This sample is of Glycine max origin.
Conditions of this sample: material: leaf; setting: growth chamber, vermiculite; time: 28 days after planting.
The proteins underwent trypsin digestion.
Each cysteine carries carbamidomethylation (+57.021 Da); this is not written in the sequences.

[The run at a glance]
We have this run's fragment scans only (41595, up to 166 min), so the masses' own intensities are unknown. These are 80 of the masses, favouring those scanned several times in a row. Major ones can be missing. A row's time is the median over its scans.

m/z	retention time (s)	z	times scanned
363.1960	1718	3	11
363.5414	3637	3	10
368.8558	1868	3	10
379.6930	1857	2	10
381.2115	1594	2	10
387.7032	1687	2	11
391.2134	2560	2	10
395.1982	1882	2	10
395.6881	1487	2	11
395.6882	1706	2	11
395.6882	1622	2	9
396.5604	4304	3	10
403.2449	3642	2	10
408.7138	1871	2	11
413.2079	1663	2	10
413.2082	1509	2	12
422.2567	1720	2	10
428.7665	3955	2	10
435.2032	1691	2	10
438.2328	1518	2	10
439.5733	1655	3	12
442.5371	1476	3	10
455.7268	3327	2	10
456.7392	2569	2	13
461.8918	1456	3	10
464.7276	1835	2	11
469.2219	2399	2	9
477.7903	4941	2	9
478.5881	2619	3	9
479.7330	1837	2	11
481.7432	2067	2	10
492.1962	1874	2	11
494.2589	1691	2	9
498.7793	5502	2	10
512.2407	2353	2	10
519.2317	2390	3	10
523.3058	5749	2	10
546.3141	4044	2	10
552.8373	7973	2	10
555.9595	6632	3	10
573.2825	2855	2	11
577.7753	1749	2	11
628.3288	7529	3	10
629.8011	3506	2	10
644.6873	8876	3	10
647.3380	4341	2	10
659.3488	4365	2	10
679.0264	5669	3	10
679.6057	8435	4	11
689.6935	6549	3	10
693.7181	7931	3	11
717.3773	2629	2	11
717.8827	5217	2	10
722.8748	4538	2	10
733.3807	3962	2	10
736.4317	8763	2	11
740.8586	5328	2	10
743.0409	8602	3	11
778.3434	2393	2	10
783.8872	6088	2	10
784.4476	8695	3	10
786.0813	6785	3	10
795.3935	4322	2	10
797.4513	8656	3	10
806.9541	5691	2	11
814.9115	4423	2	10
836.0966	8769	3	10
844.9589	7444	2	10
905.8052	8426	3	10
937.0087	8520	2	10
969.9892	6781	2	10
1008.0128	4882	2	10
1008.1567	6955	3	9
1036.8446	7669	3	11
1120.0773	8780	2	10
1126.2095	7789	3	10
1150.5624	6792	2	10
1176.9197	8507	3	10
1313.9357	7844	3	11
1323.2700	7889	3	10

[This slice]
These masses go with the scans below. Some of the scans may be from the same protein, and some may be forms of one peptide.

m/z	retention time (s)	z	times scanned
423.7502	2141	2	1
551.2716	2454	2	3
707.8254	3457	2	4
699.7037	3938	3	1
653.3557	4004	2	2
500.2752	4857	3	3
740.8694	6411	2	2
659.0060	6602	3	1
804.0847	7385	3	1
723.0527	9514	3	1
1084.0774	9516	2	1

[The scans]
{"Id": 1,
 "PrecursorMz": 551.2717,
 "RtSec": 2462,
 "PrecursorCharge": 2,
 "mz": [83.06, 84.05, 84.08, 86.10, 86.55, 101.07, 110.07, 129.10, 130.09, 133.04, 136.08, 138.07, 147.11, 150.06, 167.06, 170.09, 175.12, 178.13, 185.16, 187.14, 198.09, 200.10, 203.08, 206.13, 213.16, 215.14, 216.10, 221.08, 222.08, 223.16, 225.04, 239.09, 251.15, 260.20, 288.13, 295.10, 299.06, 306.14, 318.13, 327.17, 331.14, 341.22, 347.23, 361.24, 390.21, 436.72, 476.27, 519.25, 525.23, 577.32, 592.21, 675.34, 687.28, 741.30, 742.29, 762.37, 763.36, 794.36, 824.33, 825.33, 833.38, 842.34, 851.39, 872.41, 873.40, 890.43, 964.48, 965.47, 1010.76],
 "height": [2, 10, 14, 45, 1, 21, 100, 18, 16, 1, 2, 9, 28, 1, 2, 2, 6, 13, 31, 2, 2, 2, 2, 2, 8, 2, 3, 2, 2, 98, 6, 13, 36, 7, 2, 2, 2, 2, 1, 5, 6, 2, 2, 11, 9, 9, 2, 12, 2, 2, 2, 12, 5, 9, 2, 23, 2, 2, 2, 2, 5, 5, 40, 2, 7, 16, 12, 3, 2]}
Candidate: HIGGCTDTLK
Match probability: 99%
Fragment assignments:
- imm(K-NH3), 84.08
- imm(L/I), 86.10
- imm(H), 110.07
- y1-H2O, 129.10
- y1-NH3, 130.09
- imm(C(cam)), 133.04
- y1, 147.11
- TL-CO internal, 187.14
- TL internal, 215.14
- a2, 223.16
- b2, 251.15
- y2, 260.20
- TDT internal, 318.13
- y3, 361.24
- y4, 476.27
- y5, 577.32
- b7, 741.30
- y7, 794.36
- b8-H2O, 824.33
- b8-H2O isotope, 825.33
- y8-H2O, 833.38
- b8, 842.34
- y8, 851.39
- y9, 964.48

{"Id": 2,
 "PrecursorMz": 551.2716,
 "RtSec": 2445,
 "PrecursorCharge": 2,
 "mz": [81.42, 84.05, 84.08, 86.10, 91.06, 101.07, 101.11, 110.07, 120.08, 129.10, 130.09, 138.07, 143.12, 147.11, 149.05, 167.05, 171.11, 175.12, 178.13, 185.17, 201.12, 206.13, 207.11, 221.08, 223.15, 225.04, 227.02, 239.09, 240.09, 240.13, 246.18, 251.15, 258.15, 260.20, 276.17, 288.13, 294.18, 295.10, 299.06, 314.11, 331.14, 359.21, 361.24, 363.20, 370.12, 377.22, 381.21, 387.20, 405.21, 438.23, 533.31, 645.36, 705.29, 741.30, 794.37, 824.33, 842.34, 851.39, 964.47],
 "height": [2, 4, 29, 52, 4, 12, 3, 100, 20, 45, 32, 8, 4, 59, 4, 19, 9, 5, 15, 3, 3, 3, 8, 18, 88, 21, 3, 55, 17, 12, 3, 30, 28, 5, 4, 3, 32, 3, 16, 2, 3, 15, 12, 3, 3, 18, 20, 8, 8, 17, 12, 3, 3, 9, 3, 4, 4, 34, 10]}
Same precursor as scan 1 and at about the same time. Shared peaks include that scan's b7, b8, y1, y2, y3, y7, y8 and y9.
Candidate: HIGGCTDTLK
Match probability: 99%
Fragment assignments:
- imm(K-NH3), 84.08
- imm(L/I), 86.10
- imm(K), 101.11
- imm(H), 110.07
- y1-H2O, 129.10
- y1-NH3, 130.09
- IG-CO internal, 143.12
- y1, 147.11
- IG internal, 171.11
- a2, 223.15
- b2, 251.15
- y2, 260.20
- y3, 361.24
- b7, 741.30
- y7, 794.37
- b8-H2O, 824.33
- b8, 842.34
- y8, 851.39
- y9, 964.47

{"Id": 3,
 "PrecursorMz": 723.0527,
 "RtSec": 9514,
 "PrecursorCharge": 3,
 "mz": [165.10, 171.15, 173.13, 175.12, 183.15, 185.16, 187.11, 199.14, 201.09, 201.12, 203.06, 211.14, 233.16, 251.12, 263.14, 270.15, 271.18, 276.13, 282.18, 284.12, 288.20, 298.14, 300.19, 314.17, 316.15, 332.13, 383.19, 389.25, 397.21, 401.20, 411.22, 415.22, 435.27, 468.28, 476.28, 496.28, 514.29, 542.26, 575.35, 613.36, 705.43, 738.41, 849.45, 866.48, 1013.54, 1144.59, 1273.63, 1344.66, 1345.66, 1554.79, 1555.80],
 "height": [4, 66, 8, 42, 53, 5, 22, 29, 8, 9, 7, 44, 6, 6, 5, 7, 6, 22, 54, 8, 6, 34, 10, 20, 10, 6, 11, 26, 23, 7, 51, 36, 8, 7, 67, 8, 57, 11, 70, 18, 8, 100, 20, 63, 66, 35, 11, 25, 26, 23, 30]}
Candidate: VVDSLVPLAEMFQYVSTLR
Match probability: 99%
Fragment assignments:
- a2, 171.15
- SL-CO internal, 173.13
- y1, 175.12
- PL-CO internal, 183.15
- VS internal, 187.11
- b2, 199.14
- AE internal, 201.09
- SL internal, 201.12
- DS internal, 203.06
- PL internal, 211.14
- YV internal, 263.14
- y2-NH3, 271.18
- FQ internal, 276.13
- PLA internal, 282.18
- y2, 288.20
- DSL-H2O internal, 298.14
- SLV internal, 300.19
- b3, 314.17
- DSL internal, 316.15
- AEM internal, 332.13
- b4-H2O, 383.19
- y3, 389.25
- b4, 401.20
- PLAE internal, 411.22
- VDSL internal, 415.22
- y4, 476.28
- b5-H2O, 496.28
- b5, 514.29
- PLAEM internal, 542.26
- y5, 575.35
- b6, 613.36
- y6, 738.41
- y7-NH3, 849.45
- y7, 866.48
- y8, 1013.54
- y9, 1144.59
- y10, 1273.63
- y11, 1344.66
- y11 isotope, 1345.66
- y13, 1554.79
- y13 isotope, 1555.80

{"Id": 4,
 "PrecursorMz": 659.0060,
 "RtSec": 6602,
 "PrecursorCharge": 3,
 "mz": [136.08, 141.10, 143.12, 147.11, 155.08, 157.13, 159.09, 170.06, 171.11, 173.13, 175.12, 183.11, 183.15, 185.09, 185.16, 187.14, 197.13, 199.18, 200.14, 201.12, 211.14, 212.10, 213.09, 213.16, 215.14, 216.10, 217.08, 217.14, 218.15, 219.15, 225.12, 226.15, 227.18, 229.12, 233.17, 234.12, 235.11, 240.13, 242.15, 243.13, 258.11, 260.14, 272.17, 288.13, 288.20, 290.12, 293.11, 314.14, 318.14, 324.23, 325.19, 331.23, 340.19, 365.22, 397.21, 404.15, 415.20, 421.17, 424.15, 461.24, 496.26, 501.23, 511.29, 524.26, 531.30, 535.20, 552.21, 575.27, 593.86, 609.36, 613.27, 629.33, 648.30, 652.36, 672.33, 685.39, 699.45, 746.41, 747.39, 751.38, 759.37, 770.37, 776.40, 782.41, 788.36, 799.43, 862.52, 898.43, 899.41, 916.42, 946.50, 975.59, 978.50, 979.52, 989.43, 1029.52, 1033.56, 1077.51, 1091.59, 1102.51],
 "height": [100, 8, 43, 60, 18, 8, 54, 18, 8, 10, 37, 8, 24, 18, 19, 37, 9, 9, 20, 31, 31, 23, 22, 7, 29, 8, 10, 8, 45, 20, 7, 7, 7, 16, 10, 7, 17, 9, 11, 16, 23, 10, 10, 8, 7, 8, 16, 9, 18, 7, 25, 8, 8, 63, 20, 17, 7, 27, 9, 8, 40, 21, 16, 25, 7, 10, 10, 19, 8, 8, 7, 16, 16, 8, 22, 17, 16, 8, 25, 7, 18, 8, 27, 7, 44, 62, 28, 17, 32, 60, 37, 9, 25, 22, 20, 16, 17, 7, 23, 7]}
Candidate: GIKPSTTNFLQEYMFAK
Match probability: 99%
Fragment assignments:
- imm(Y), 136.08
- b3-H2O^2, 141.10
- a2, 143.12
- y1, 147.11
- b2, 171.11
- y3^2, 183.11
- y2-H2O, 200.14
- y2-NH3, 201.12
- y2, 218.15
- b5^2, 242.15
- y3, 365.22
- QEY internal, 421.17
- EYM internal, 424.15
- y4, 496.26
- PSTTN internal, 501.23
- QEYM internal, 552.21
- PSTTNF internal, 648.30
- b7, 685.39
- b8-NH3, 782.41
- y6, 788.36
- b8, 799.43
- y7-NH3, 899.41
- y7, 916.42
- b9, 946.50
- y8, 1029.52

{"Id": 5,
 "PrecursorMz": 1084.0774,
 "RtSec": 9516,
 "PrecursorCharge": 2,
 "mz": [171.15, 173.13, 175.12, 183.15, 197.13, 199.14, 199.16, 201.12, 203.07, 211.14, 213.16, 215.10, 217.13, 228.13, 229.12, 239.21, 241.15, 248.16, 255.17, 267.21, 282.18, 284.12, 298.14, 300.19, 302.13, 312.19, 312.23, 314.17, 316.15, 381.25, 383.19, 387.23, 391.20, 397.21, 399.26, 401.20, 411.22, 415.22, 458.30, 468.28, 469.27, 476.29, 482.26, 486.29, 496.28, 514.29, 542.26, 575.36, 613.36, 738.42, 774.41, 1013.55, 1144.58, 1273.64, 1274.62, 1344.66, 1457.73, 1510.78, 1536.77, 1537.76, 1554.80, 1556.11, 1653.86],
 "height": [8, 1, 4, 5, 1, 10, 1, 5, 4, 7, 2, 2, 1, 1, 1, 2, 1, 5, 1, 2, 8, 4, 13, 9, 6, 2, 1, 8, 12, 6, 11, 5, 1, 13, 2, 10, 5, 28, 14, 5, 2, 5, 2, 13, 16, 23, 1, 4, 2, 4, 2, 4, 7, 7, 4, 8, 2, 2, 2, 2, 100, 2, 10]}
Same neutral mass as scan 3, at another charge and at about the same time. Shared peaks include scan 3's y4, y5, y6, y8, y9, y10, y11 and y13.
Candidate: VVDSLVPLAEMFQYVSTLR
Match probability: 99%
Fragment assignments:
- a2, 171.15
- SL-CO internal, 173.13
- y1, 175.12
- PL-CO internal, 183.15
- VP internal, 197.13
- b2, 199.14
- SL internal, 201.12
- DS internal, 203.07
- PL internal, 211.14
- LV internal, 213.16
- VD internal, 215.10
- PLA internal, 282.18
- VDS-H2O internal, 284.12
- DSL-H2O internal, 298.14
- SLV internal, 300.19
- VDS internal, 302.13
- b3, 314.17
- DSL internal, 316.15
- VPLA internal, 381.25
- b4-H2O, 383.19
- QYV internal, 391.20
- b4, 401.20
- PLAE internal, 411.22
- VDSL internal, 415.22
- y4, 476.29
- a5, 486.29
- b5-H2O, 496.28
- b5, 514.29
- PLAEM internal, 542.26
- y5, 575.36
- b6, 613.36
- y6, 738.42
- y8, 1013.55
- y9, 1144.58
- y10, 1273.64
- y11, 1344.66
- y12, 1457.73
- y13-H2O, 1536.77
- y13-NH3, 1537.76
- y13, 1554.80
- y14, 1653.86

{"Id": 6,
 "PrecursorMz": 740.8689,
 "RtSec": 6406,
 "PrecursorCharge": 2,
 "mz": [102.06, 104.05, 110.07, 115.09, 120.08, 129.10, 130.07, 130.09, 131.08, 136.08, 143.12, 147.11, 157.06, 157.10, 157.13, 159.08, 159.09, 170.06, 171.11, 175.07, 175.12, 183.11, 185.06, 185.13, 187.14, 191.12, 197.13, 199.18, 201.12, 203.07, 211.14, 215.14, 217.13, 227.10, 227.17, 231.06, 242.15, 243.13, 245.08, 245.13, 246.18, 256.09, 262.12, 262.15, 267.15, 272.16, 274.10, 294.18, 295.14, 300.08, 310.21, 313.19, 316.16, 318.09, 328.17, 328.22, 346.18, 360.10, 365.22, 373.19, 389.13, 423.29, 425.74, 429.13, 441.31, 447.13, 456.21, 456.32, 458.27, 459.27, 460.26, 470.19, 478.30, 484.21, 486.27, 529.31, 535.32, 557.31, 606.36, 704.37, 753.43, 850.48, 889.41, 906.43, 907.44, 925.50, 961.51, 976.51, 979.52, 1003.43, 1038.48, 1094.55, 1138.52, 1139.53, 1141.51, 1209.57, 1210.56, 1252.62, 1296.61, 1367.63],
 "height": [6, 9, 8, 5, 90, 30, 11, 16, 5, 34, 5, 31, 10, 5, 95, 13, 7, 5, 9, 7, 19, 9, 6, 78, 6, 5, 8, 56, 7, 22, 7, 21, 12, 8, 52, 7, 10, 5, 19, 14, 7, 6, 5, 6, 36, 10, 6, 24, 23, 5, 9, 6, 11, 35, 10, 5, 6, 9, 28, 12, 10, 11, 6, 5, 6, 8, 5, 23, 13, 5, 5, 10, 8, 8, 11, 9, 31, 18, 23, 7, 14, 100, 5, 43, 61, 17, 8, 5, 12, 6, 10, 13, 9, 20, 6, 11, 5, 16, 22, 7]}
Candidate: LASDDEPFAGLAFK
Match probability: 99%
Fragment assignments:
- imm(E), 102.06
- imm(F), 120.08
- y1-H2O, 129.10
- y1-NH3, 130.09
- y1, 147.11
- a2, 157.13
- b2, 185.13
- AGL internal, 242.15
- ASD-H2O internal, 256.09
- b3, 272.16
- ASD internal, 274.10
- y2, 294.18
- SDD-H2O internal, 300.08
- AGLA internal, 313.19
- PFA internal, 316.16
- SDD internal, 318.09
- DDE internal, 360.10
- y3, 365.22
- PFAG internal, 373.19
- ASDD internal, 389.13
- y8^2, 425.74
- SDDE internal, 447.13
- y4, 478.30
- PFAGL internal, 486.27
- y5, 535.32
- PFAGLA internal, 557.31
- y6, 606.36
- y7, 753.43
- y8, 850.48
- y9-H2O, 961.51
- y9, 979.52
- b10, 1003.43
- y10, 1094.55
- y11, 1209.57
- y12, 1296.61

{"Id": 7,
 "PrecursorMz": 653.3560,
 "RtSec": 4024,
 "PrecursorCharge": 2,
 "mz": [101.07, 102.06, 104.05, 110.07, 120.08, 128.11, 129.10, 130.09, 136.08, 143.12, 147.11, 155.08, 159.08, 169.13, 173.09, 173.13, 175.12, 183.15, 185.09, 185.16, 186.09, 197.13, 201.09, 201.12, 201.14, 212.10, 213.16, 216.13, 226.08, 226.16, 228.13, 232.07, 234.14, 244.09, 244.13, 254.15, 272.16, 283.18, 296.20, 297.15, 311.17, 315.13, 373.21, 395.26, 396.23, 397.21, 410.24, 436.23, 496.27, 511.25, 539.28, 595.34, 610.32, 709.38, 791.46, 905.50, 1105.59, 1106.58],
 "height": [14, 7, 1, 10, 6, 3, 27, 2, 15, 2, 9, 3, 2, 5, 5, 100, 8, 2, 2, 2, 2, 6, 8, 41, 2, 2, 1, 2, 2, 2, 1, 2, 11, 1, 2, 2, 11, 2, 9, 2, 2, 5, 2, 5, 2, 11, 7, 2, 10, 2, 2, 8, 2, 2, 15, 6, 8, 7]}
Candidate: TVAENPVVVYSK
Match probability: 99%
Fragment assignments:
- imm(E), 102.06
- y1-H2O, 129.10
- y1-NH3, 130.09
- imm(Y), 136.08
- y1, 147.11
- PV-CO internal, 169.13
- AE-CO internal, 173.09
- a2, 173.13
- PV internal, 197.13
- AE internal, 201.09
- b2, 201.12
- NP internal, 212.10
- y2-H2O, 216.13
- EN-H2O internal, 226.08
- y2, 234.14
- EN internal, 244.09
- b3-H2O, 254.15
- b3, 272.16
- PVV internal, 296.20
- NPV internal, 311.17
- AEN internal, 315.13
- PVVV internal, 395.26
- y7^2, 396.23
- y3, 397.21
- NPVV internal, 410.24
- y4, 496.27
- y5, 595.34
- y7, 791.46
- y8, 905.50
- y10, 1105.59

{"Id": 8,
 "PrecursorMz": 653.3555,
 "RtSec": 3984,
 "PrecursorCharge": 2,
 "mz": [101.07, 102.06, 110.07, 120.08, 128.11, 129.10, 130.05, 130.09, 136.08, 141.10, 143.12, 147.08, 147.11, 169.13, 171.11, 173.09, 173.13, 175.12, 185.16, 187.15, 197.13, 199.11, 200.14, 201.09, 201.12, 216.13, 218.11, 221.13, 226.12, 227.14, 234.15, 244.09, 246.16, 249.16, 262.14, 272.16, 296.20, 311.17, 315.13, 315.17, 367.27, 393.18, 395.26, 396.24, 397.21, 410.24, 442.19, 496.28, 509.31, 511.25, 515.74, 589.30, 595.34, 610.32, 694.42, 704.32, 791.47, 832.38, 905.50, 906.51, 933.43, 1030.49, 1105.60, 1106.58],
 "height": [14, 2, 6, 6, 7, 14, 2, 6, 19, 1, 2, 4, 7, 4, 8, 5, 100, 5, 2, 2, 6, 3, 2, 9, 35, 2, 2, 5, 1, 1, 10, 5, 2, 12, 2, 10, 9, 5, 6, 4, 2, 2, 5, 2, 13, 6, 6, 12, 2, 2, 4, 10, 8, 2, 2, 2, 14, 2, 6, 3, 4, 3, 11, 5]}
The same precursor as scan 7. Recurring here: scan 7's y1, y2, y3, y4, y5, y7, y7^2 and y10.
Candidate: TVAENPVVVYSK
Match probability: 99%
Fragment assignments:
- imm(E), 102.06
- y1-H2O, 129.10
- y1-NH3, 130.09
- imm(Y), 136.08
- VA-CO internal, 143.12
- y1, 147.11
- PV-CO internal, 169.13
- VA internal, 171.11
- AE-CO internal, 173.09
- a2, 173.13
- PV internal, 197.13
- AE internal, 201.09
- b2, 201.12
- y2-H2O, 216.13
- y2, 234.15
- EN internal, 244.09
- b3, 272.16
- PVV internal, 296.20
- NPV internal, 311.17
- AEN internal, 315.13
- PVVV internal, 395.26
- y7^2, 396.24
- y3, 397.21
- NPVV internal, 410.24
- y4, 496.28
- y5, 595.34
- y6, 694.42
- y7, 791.47
- y10, 1105.60
Further peaks fit a co-eluting peptide: LYPTQDPVMDK [z=2] - y2 262.14, y3 393.18, y5 589.30, y7 832.38, y8 933.43, y9 1030.49

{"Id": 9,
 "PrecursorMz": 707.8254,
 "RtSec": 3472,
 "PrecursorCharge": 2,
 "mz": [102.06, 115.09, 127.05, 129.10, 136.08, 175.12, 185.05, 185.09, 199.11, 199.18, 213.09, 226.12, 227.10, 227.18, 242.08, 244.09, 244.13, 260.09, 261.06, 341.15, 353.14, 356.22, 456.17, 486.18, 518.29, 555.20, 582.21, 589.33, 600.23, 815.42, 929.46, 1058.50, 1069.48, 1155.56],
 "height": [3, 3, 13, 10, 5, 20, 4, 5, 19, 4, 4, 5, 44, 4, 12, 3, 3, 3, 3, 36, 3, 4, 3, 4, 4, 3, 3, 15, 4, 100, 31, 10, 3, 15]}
Candidate: GSDPENPEATIER
Match probability: 99%
Fragment assignments:
- imm(E), 102.06
- b2-H2O, 127.05
- y1, 175.12
- DP-CO internal, 185.09
- PE-CO internal, 199.11
- DP internal, 213.09
- PE internal, 227.10
- b3-H2O, 242.08
- EN internal, 244.09
- b3, 260.09
- PEN internal, 341.15
- DPEN internal, 456.17
- b5, 486.18
- y4, 518.29
- b6-H2O, 582.21
- y5, 589.33
- b6, 600.23
- y7, 815.42
- y8, 929.46
- y9, 1058.50
- y10, 1155.56

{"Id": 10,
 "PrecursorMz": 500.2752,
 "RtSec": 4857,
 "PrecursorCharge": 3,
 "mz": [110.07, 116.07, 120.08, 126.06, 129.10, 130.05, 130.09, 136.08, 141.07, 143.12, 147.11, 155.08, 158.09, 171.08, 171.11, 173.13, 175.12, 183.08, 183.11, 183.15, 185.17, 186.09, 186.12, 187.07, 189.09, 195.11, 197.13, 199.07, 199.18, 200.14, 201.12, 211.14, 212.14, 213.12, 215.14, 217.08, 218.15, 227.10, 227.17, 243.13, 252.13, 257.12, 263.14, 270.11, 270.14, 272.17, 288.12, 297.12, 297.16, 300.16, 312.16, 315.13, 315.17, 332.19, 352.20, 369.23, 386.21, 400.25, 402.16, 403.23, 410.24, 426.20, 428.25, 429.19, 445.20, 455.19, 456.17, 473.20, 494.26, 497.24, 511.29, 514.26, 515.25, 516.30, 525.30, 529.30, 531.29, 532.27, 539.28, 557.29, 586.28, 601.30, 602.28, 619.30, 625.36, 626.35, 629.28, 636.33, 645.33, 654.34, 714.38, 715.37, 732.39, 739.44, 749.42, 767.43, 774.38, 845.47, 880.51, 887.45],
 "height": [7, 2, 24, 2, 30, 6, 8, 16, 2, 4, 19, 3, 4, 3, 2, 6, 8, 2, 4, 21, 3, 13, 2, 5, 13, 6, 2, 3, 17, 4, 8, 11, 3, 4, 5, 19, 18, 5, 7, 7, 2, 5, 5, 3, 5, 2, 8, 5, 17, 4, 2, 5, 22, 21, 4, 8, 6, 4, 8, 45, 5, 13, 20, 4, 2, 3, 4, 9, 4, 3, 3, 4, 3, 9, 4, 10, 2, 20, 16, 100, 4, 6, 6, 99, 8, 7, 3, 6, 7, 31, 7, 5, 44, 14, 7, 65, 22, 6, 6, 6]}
Candidate: KGELEPLLSEANAK
Match probability: 99%
Fragment assignments:
- y1-H2O, 129.10
- y1-NH3, 130.09
- y1, 147.11
- AN-CO internal, 158.09
- PL-CO internal, 183.15
- AN internal, 186.09
- b2, 186.12
- GE internal, 187.07
- SE-CO internal, 189.09
- SE-H2O internal, 199.07
- LL-CO internal, 199.18
- y2-H2O, 200.14
- y2-NH3, 201.12
- PL internal, 211.14
- EL-CO internal, 215.14
- SE internal, 217.08
- y2, 218.15
- EP internal, 227.10
- LL internal, 227.17
- EL internal, 243.13
- ANA internal, 257.12
- SEA-H2O internal, 270.11
- b5-H2O^2, 270.14
- SEA internal, 288.12
- EAN-H2O internal, 297.12
- b3-H2O, 297.16
- GEL internal, 300.16
- EAN internal, 315.13
- b3, 315.17
- y3, 332.19
- a4, 400.25
- SEAN internal, 402.16
- y4, 403.23
- b4-H2O, 410.24
- b4, 428.25
- y5-H2O, 514.26
- y5-NH3, 515.25
- a5, 529.30
- y5, 532.27
- b5-H2O, 539.28
- b5, 557.29
- y6-H2O, 601.30
- y6-NH3, 602.28
- y6, 619.30
- a6, 626.35
- b6-H2O, 636.33
- b6, 654.34
- y7-H2O, 714.38
- y7, 732.39
- a7, 739.44
- b7-H2O, 749.42
- b7, 767.43
- y8, 845.47
- b8, 880.51

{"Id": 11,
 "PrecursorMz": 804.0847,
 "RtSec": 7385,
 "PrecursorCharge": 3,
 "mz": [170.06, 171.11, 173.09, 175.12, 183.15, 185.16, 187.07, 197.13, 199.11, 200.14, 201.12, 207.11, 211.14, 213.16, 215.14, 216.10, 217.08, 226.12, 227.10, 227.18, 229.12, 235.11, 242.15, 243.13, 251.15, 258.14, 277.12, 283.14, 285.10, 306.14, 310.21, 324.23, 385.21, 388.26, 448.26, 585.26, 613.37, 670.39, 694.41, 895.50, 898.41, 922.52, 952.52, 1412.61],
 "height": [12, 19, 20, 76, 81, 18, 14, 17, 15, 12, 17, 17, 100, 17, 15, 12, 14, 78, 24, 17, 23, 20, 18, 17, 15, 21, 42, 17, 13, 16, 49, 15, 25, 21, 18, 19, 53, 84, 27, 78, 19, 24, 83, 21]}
Candidate: LGVDPLVFELDEMGPQGPQLQK
Match probability: 90%
Fragment assignments:
- b2, 171.11
- y2-NH3, 258.14
- GPQ internal, 283.14
- PLV internal, 310.21
- b4, 385.21
- y3, 388.26
- y8^2, 448.26
- y5, 613.37
- y6, 670.39
- b7, 694.41
- y8, 895.50
- y9, 952.52

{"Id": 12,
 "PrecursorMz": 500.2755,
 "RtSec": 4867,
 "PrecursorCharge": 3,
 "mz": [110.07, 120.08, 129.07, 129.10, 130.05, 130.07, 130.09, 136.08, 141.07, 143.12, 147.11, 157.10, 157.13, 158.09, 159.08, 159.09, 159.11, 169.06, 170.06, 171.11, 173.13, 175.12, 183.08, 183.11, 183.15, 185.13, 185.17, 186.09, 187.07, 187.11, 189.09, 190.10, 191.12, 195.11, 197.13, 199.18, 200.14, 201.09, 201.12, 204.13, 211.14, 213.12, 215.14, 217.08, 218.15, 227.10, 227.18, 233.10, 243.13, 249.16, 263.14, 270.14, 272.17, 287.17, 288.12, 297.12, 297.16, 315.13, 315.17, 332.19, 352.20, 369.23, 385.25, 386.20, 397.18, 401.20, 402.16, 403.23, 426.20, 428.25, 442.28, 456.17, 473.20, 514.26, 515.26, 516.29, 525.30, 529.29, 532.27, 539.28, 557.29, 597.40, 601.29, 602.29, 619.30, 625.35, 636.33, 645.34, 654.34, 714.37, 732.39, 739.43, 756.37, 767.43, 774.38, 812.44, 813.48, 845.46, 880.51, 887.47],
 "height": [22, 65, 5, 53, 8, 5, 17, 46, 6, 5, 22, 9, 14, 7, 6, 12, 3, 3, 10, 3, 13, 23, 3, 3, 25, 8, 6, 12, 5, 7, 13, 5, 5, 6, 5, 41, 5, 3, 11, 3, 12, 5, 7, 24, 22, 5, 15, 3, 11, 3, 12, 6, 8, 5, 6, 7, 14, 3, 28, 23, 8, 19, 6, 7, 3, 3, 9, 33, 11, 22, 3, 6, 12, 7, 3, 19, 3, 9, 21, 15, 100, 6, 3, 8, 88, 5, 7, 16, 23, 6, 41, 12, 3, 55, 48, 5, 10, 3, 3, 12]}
The same precursor as scan 10 and at about the same time. The peaks in common include that scan's y1, y2, y3, y4, y5, y6, y7 and y8.
Candidate: KGELEPLLSEANAK
Match probability: 99%
Fragment assignments:
- y1-H2O, 129.10
- y1-NH3, 130.09
- y1, 147.11
- AN-CO internal, 158.09
- GE-CO internal, 159.08
- GE-H2O internal, 169.06
- EA-H2O internal, 183.08
- PL-CO internal, 183.15
- AN internal, 186.09
- GE internal, 187.07
- SE-CO internal, 189.09
- LL-CO internal, 199.18
- y2-H2O, 200.14
- EA internal, 201.09
- y2-NH3, 201.12
- PL internal, 211.14
- EL-CO internal, 215.14
- SE internal, 217.08
- y2, 218.15
- EP internal, 227.10
- LL internal, 227.18
- EL internal, 243.13
- b5-H2O^2, 270.14
- a3, 287.17
- SEA internal, 288.12
- EAN-H2O internal, 297.12
- b3-H2O, 297.16
- EAN internal, 315.13
- b3, 315.17
- y3, 332.19
- y4-NH3, 386.20
- LSEA internal, 401.20
- SEAN internal, 402.16
- y4, 403.23
- b4, 428.25
- y5-H2O, 514.26
- y5, 532.27
- b5-H2O, 539.28
- b5, 557.29
- y6-H2O, 601.29
- y6, 619.30
- b6-H2O, 636.33
- b6, 654.34
- y7, 732.39
- a7, 739.43
- b7, 767.43
- y8, 845.46
- b8, 880.51

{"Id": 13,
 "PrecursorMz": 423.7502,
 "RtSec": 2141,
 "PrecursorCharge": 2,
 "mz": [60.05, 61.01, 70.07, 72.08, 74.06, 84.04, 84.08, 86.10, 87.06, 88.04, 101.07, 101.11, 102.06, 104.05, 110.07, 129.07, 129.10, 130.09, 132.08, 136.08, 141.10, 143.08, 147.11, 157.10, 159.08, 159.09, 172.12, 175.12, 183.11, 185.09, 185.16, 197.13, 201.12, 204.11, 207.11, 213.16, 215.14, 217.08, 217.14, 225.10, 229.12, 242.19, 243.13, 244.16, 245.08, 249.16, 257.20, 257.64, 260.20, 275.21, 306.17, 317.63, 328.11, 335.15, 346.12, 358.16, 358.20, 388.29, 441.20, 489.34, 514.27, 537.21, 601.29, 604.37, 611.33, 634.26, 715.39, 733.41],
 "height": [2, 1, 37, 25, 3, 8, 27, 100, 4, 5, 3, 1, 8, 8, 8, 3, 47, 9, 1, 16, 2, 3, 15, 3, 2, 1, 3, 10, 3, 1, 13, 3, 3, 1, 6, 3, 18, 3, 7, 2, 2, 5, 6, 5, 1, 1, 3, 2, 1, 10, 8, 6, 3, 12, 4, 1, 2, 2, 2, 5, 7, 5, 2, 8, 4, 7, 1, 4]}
Candidate: LEDTIKK
Match probability: 99%
Fragment assignments:
- imm(T), 74.06
- imm(E-H2O), 84.04
- imm(K-NH3), 84.08
- imm(L/I), 86.10
- imm(D), 88.04
- imm(K), 101.11
- imm(E), 102.06
- y1-H2O, 129.10
- y1-NH3, 130.09
- y1, 147.11
- a2, 215.14
- b2, 243.13
- y2-H2O, 257.20
- y2, 275.21
- EDT-H2O internal, 328.11
- EDT internal, 346.12
- b3, 358.16
- y6-H2O^2, 358.20
- y3, 388.29
- b4-H2O, 441.20
- y4, 489.34
- y5, 604.37
- y6-H2O, 715.39
- y6, 733.41

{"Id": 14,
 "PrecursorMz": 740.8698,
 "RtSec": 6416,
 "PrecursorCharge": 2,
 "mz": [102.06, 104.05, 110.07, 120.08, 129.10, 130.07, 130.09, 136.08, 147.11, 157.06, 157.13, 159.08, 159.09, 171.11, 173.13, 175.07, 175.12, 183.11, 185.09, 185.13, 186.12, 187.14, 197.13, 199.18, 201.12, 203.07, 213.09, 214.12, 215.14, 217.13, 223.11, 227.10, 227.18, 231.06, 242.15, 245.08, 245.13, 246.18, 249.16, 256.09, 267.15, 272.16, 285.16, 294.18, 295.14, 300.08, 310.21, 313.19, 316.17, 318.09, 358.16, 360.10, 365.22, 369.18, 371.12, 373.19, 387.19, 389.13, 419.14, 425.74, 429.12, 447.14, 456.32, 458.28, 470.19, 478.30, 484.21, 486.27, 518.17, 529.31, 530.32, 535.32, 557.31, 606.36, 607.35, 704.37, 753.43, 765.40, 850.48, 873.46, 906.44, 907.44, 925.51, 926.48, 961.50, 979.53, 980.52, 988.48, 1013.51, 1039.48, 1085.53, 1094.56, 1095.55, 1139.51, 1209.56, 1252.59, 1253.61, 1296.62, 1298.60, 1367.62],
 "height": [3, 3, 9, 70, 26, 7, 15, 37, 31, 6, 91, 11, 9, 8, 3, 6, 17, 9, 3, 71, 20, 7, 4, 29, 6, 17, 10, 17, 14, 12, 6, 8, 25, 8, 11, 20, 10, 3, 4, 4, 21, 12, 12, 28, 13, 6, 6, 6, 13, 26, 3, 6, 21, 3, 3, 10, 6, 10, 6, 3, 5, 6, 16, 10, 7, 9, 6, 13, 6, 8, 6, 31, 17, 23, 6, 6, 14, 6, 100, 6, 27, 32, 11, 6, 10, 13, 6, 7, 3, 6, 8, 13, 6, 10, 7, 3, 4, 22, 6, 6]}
Same precursor as scan 6 and at about the same time. The peaks in common include that scan's y6, y7, y8, y8^2, y9, y10, y11 and y12.
Candidate: LASDDEPFAGLAFK
Match probability: 99%
Fragment assignments:
- imm(E), 102.06
- imm(F), 120.08
- y1-H2O, 129.10
- y1-NH3, 130.09
- y1, 147.11
- a2, 157.13
- AS internal, 159.08
- GL internal, 171.11
- SD-CO internal, 175.07
- b2, 185.13
- SD internal, 203.07
- PF-CO internal, 217.13
- EP internal, 227.10
- DD internal, 231.06
- AGL internal, 242.15
- DE internal, 245.08
- PF internal, 245.13
- b3, 272.16
- y2, 294.18
- SDD-H2O internal, 300.08
- AGLA internal, 313.19
- PFA internal, 316.17
- SDD internal, 318.09
- DDE internal, 360.10
- y3, 365.22
- b4-H2O, 369.18
- PFAG internal, 373.19
- b4, 387.19
- ASDD internal, 389.13
- y8^2, 425.74
- SDDE internal, 447.14
- y4, 478.30
- b5-H2O, 484.21
- PFAGL internal, 486.27
- y5, 535.32
- PFAGLA internal, 557.31
- y6, 606.36
- y7, 753.43
- y8, 850.48
- y9-H2O, 961.50
- y9, 979.53
- y10, 1094.56
- y11, 1209.56
- y12, 1296.62

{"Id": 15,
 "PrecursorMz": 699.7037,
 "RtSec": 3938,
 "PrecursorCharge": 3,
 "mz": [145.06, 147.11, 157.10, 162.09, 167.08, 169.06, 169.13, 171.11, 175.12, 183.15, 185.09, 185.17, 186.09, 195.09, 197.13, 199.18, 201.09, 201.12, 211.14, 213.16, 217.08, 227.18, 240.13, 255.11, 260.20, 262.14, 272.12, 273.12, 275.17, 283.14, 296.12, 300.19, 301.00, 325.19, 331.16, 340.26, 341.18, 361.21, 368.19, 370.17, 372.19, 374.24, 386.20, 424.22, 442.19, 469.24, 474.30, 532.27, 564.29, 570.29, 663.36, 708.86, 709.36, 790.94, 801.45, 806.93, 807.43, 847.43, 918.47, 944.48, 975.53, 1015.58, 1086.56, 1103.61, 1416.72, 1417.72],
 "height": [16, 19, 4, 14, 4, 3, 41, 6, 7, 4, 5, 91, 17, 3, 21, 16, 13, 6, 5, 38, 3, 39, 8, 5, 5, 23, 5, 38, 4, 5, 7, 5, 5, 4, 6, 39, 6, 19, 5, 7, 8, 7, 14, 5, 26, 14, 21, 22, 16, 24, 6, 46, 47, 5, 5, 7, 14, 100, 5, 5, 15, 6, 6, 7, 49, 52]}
Candidate: VLSGQPVPSEQKPSVGCSIK
Match probability: 99%
Fragment assignments:
- SG internal, 145.06
- y1, 147.11
- VG internal, 157.10
- PS-H2O internal, 167.08
- PV-CO internal, 169.13
- PS internal, 185.09
- a2, 185.17
- GQ internal, 186.09
- PV internal, 197.13
- LS internal, 201.12
- b2, 213.16
- SE internal, 217.08
- SGQ-H2O internal, 255.11
- y2, 260.20
- SGQ internal, 273.12
- GQP internal, 283.14
- b3, 300.19
- QPV internal, 325.19
- PSVG internal, 341.18
- EQK-H2O internal, 368.19
- SGQP internal, 370.17
- EQK internal, 386.20
- y8^2, 424.22
- PSEQ internal, 442.19
- y5, 564.29
- PSEQK internal, 570.29
- y6, 663.36
- y13^2, 708.86
- b14-NH3^2, 709.36
- y15^2, 806.93
- y8, 847.43
- y9, 975.53
- y10-NH3, 1086.56
- y10, 1103.61
- y13, 1416.72
- b14-NH3, 1417.72

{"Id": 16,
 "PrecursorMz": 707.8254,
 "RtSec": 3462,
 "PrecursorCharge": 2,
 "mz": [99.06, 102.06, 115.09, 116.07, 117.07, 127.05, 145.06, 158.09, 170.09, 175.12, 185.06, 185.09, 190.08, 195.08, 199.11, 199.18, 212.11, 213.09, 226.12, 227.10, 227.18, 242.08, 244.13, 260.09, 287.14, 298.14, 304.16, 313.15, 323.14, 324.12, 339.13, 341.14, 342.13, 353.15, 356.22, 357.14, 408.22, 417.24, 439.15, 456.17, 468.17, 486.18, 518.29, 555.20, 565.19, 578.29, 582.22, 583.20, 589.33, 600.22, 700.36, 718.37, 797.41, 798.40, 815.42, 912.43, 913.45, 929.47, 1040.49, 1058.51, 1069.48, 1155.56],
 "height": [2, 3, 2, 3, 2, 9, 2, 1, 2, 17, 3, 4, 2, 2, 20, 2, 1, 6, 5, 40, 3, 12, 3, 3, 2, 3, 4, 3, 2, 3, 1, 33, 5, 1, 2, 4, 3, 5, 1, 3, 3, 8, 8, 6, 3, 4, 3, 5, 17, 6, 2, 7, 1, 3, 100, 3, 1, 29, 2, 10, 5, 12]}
Same precursor as scan 9 and at about the same time. Shared peaks include that scan's b6, y1, y4, y5, y7, y8, y9 and y10.
Candidate: GSDPENPEATIER
Match probability: 99%
Fragment assignments:
- imm(E), 102.06
- a2, 117.07
- b2-H2O, 127.05
- b2, 145.06
- y1-NH3, 158.09
- y1, 175.12
- DP-CO internal, 185.09
- PE-CO internal, 199.11
- DP internal, 213.09
- PE internal, 227.10
- b3-H2O, 242.08
- b3, 260.09
- y2-NH3, 287.14
- PEA internal, 298.14
- y2, 304.16
- PEN-H2O internal, 323.14
- b4-H2O, 339.13
- PEN internal, 341.14
- b4, 357.14
- y7^2, 408.22
- y3, 417.24
- DPEN internal, 456.17
- b5-H2O, 468.17
- b5, 486.18
- y4, 518.29
- y10^2, 578.29
- b6-H2O, 582.22
- b6-NH3, 583.20
- y5, 589.33
- b6, 600.22
- y6-H2O, 700.36
- y6, 718.37
- y7-H2O, 797.41
- y7-NH3, 798.40
- y7, 815.42
- y8-NH3, 912.43
- y8, 929.47
- y9-H2O, 1040.49
- y9, 1058.51
- y10, 1155.56

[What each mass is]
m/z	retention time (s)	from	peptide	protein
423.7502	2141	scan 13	LEDTIKK	Glutaredoxin domain-containing protein (C6SX42)
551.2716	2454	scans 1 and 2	HIGGCTDTLK	Glutaredoxin domain-containing protein (C6SX42)
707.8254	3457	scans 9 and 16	GSDPENPEATIER	fusA1
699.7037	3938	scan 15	VLSGQPVPSEQKPSVGCSIK	Thioredoxin domain-containing protein (I1JYW6)
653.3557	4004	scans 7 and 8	TVAENPVVVYSK	Glutaredoxin domain-containing protein (C6SX42)
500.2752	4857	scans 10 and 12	KGELEPLLSEANAK	Glutaredoxin domain-containing protein (C6SX42)
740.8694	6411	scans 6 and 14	LASDDEPFAGLAFK	fusA1
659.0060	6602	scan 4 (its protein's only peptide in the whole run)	GIKPSTTNFLQEYMFAK	Mitochondrial glycoprotein (I1N2M8) (rests on one peptide)
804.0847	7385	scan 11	LGVDPLVFELDEMGPQGPQLQK	Glutaredoxin domain-containing protein (C6SX42)
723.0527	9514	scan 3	VVDSLVPLAEMFQYVSTLR	fusA1
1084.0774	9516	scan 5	VVDSLVPLAEMFQYVSTLR	fusA1

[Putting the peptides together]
- Scans 1, 2, 7, 8, 10, 11, 12 and 13: 5 peptides of Glutaredoxin domain-containing protein (LOC100305906, C6SX42). These scans cover residues 61-79, 95-116, 136-145 and 149-162 of its 166 residues.
- Scans 3, 5, 6, 9, 14 and 16: 3 peptides of Elongation factor G-1, chloroplastic (fusA1, P34811). These scans cover residues 380-406 and 733-751 of its 787 residues.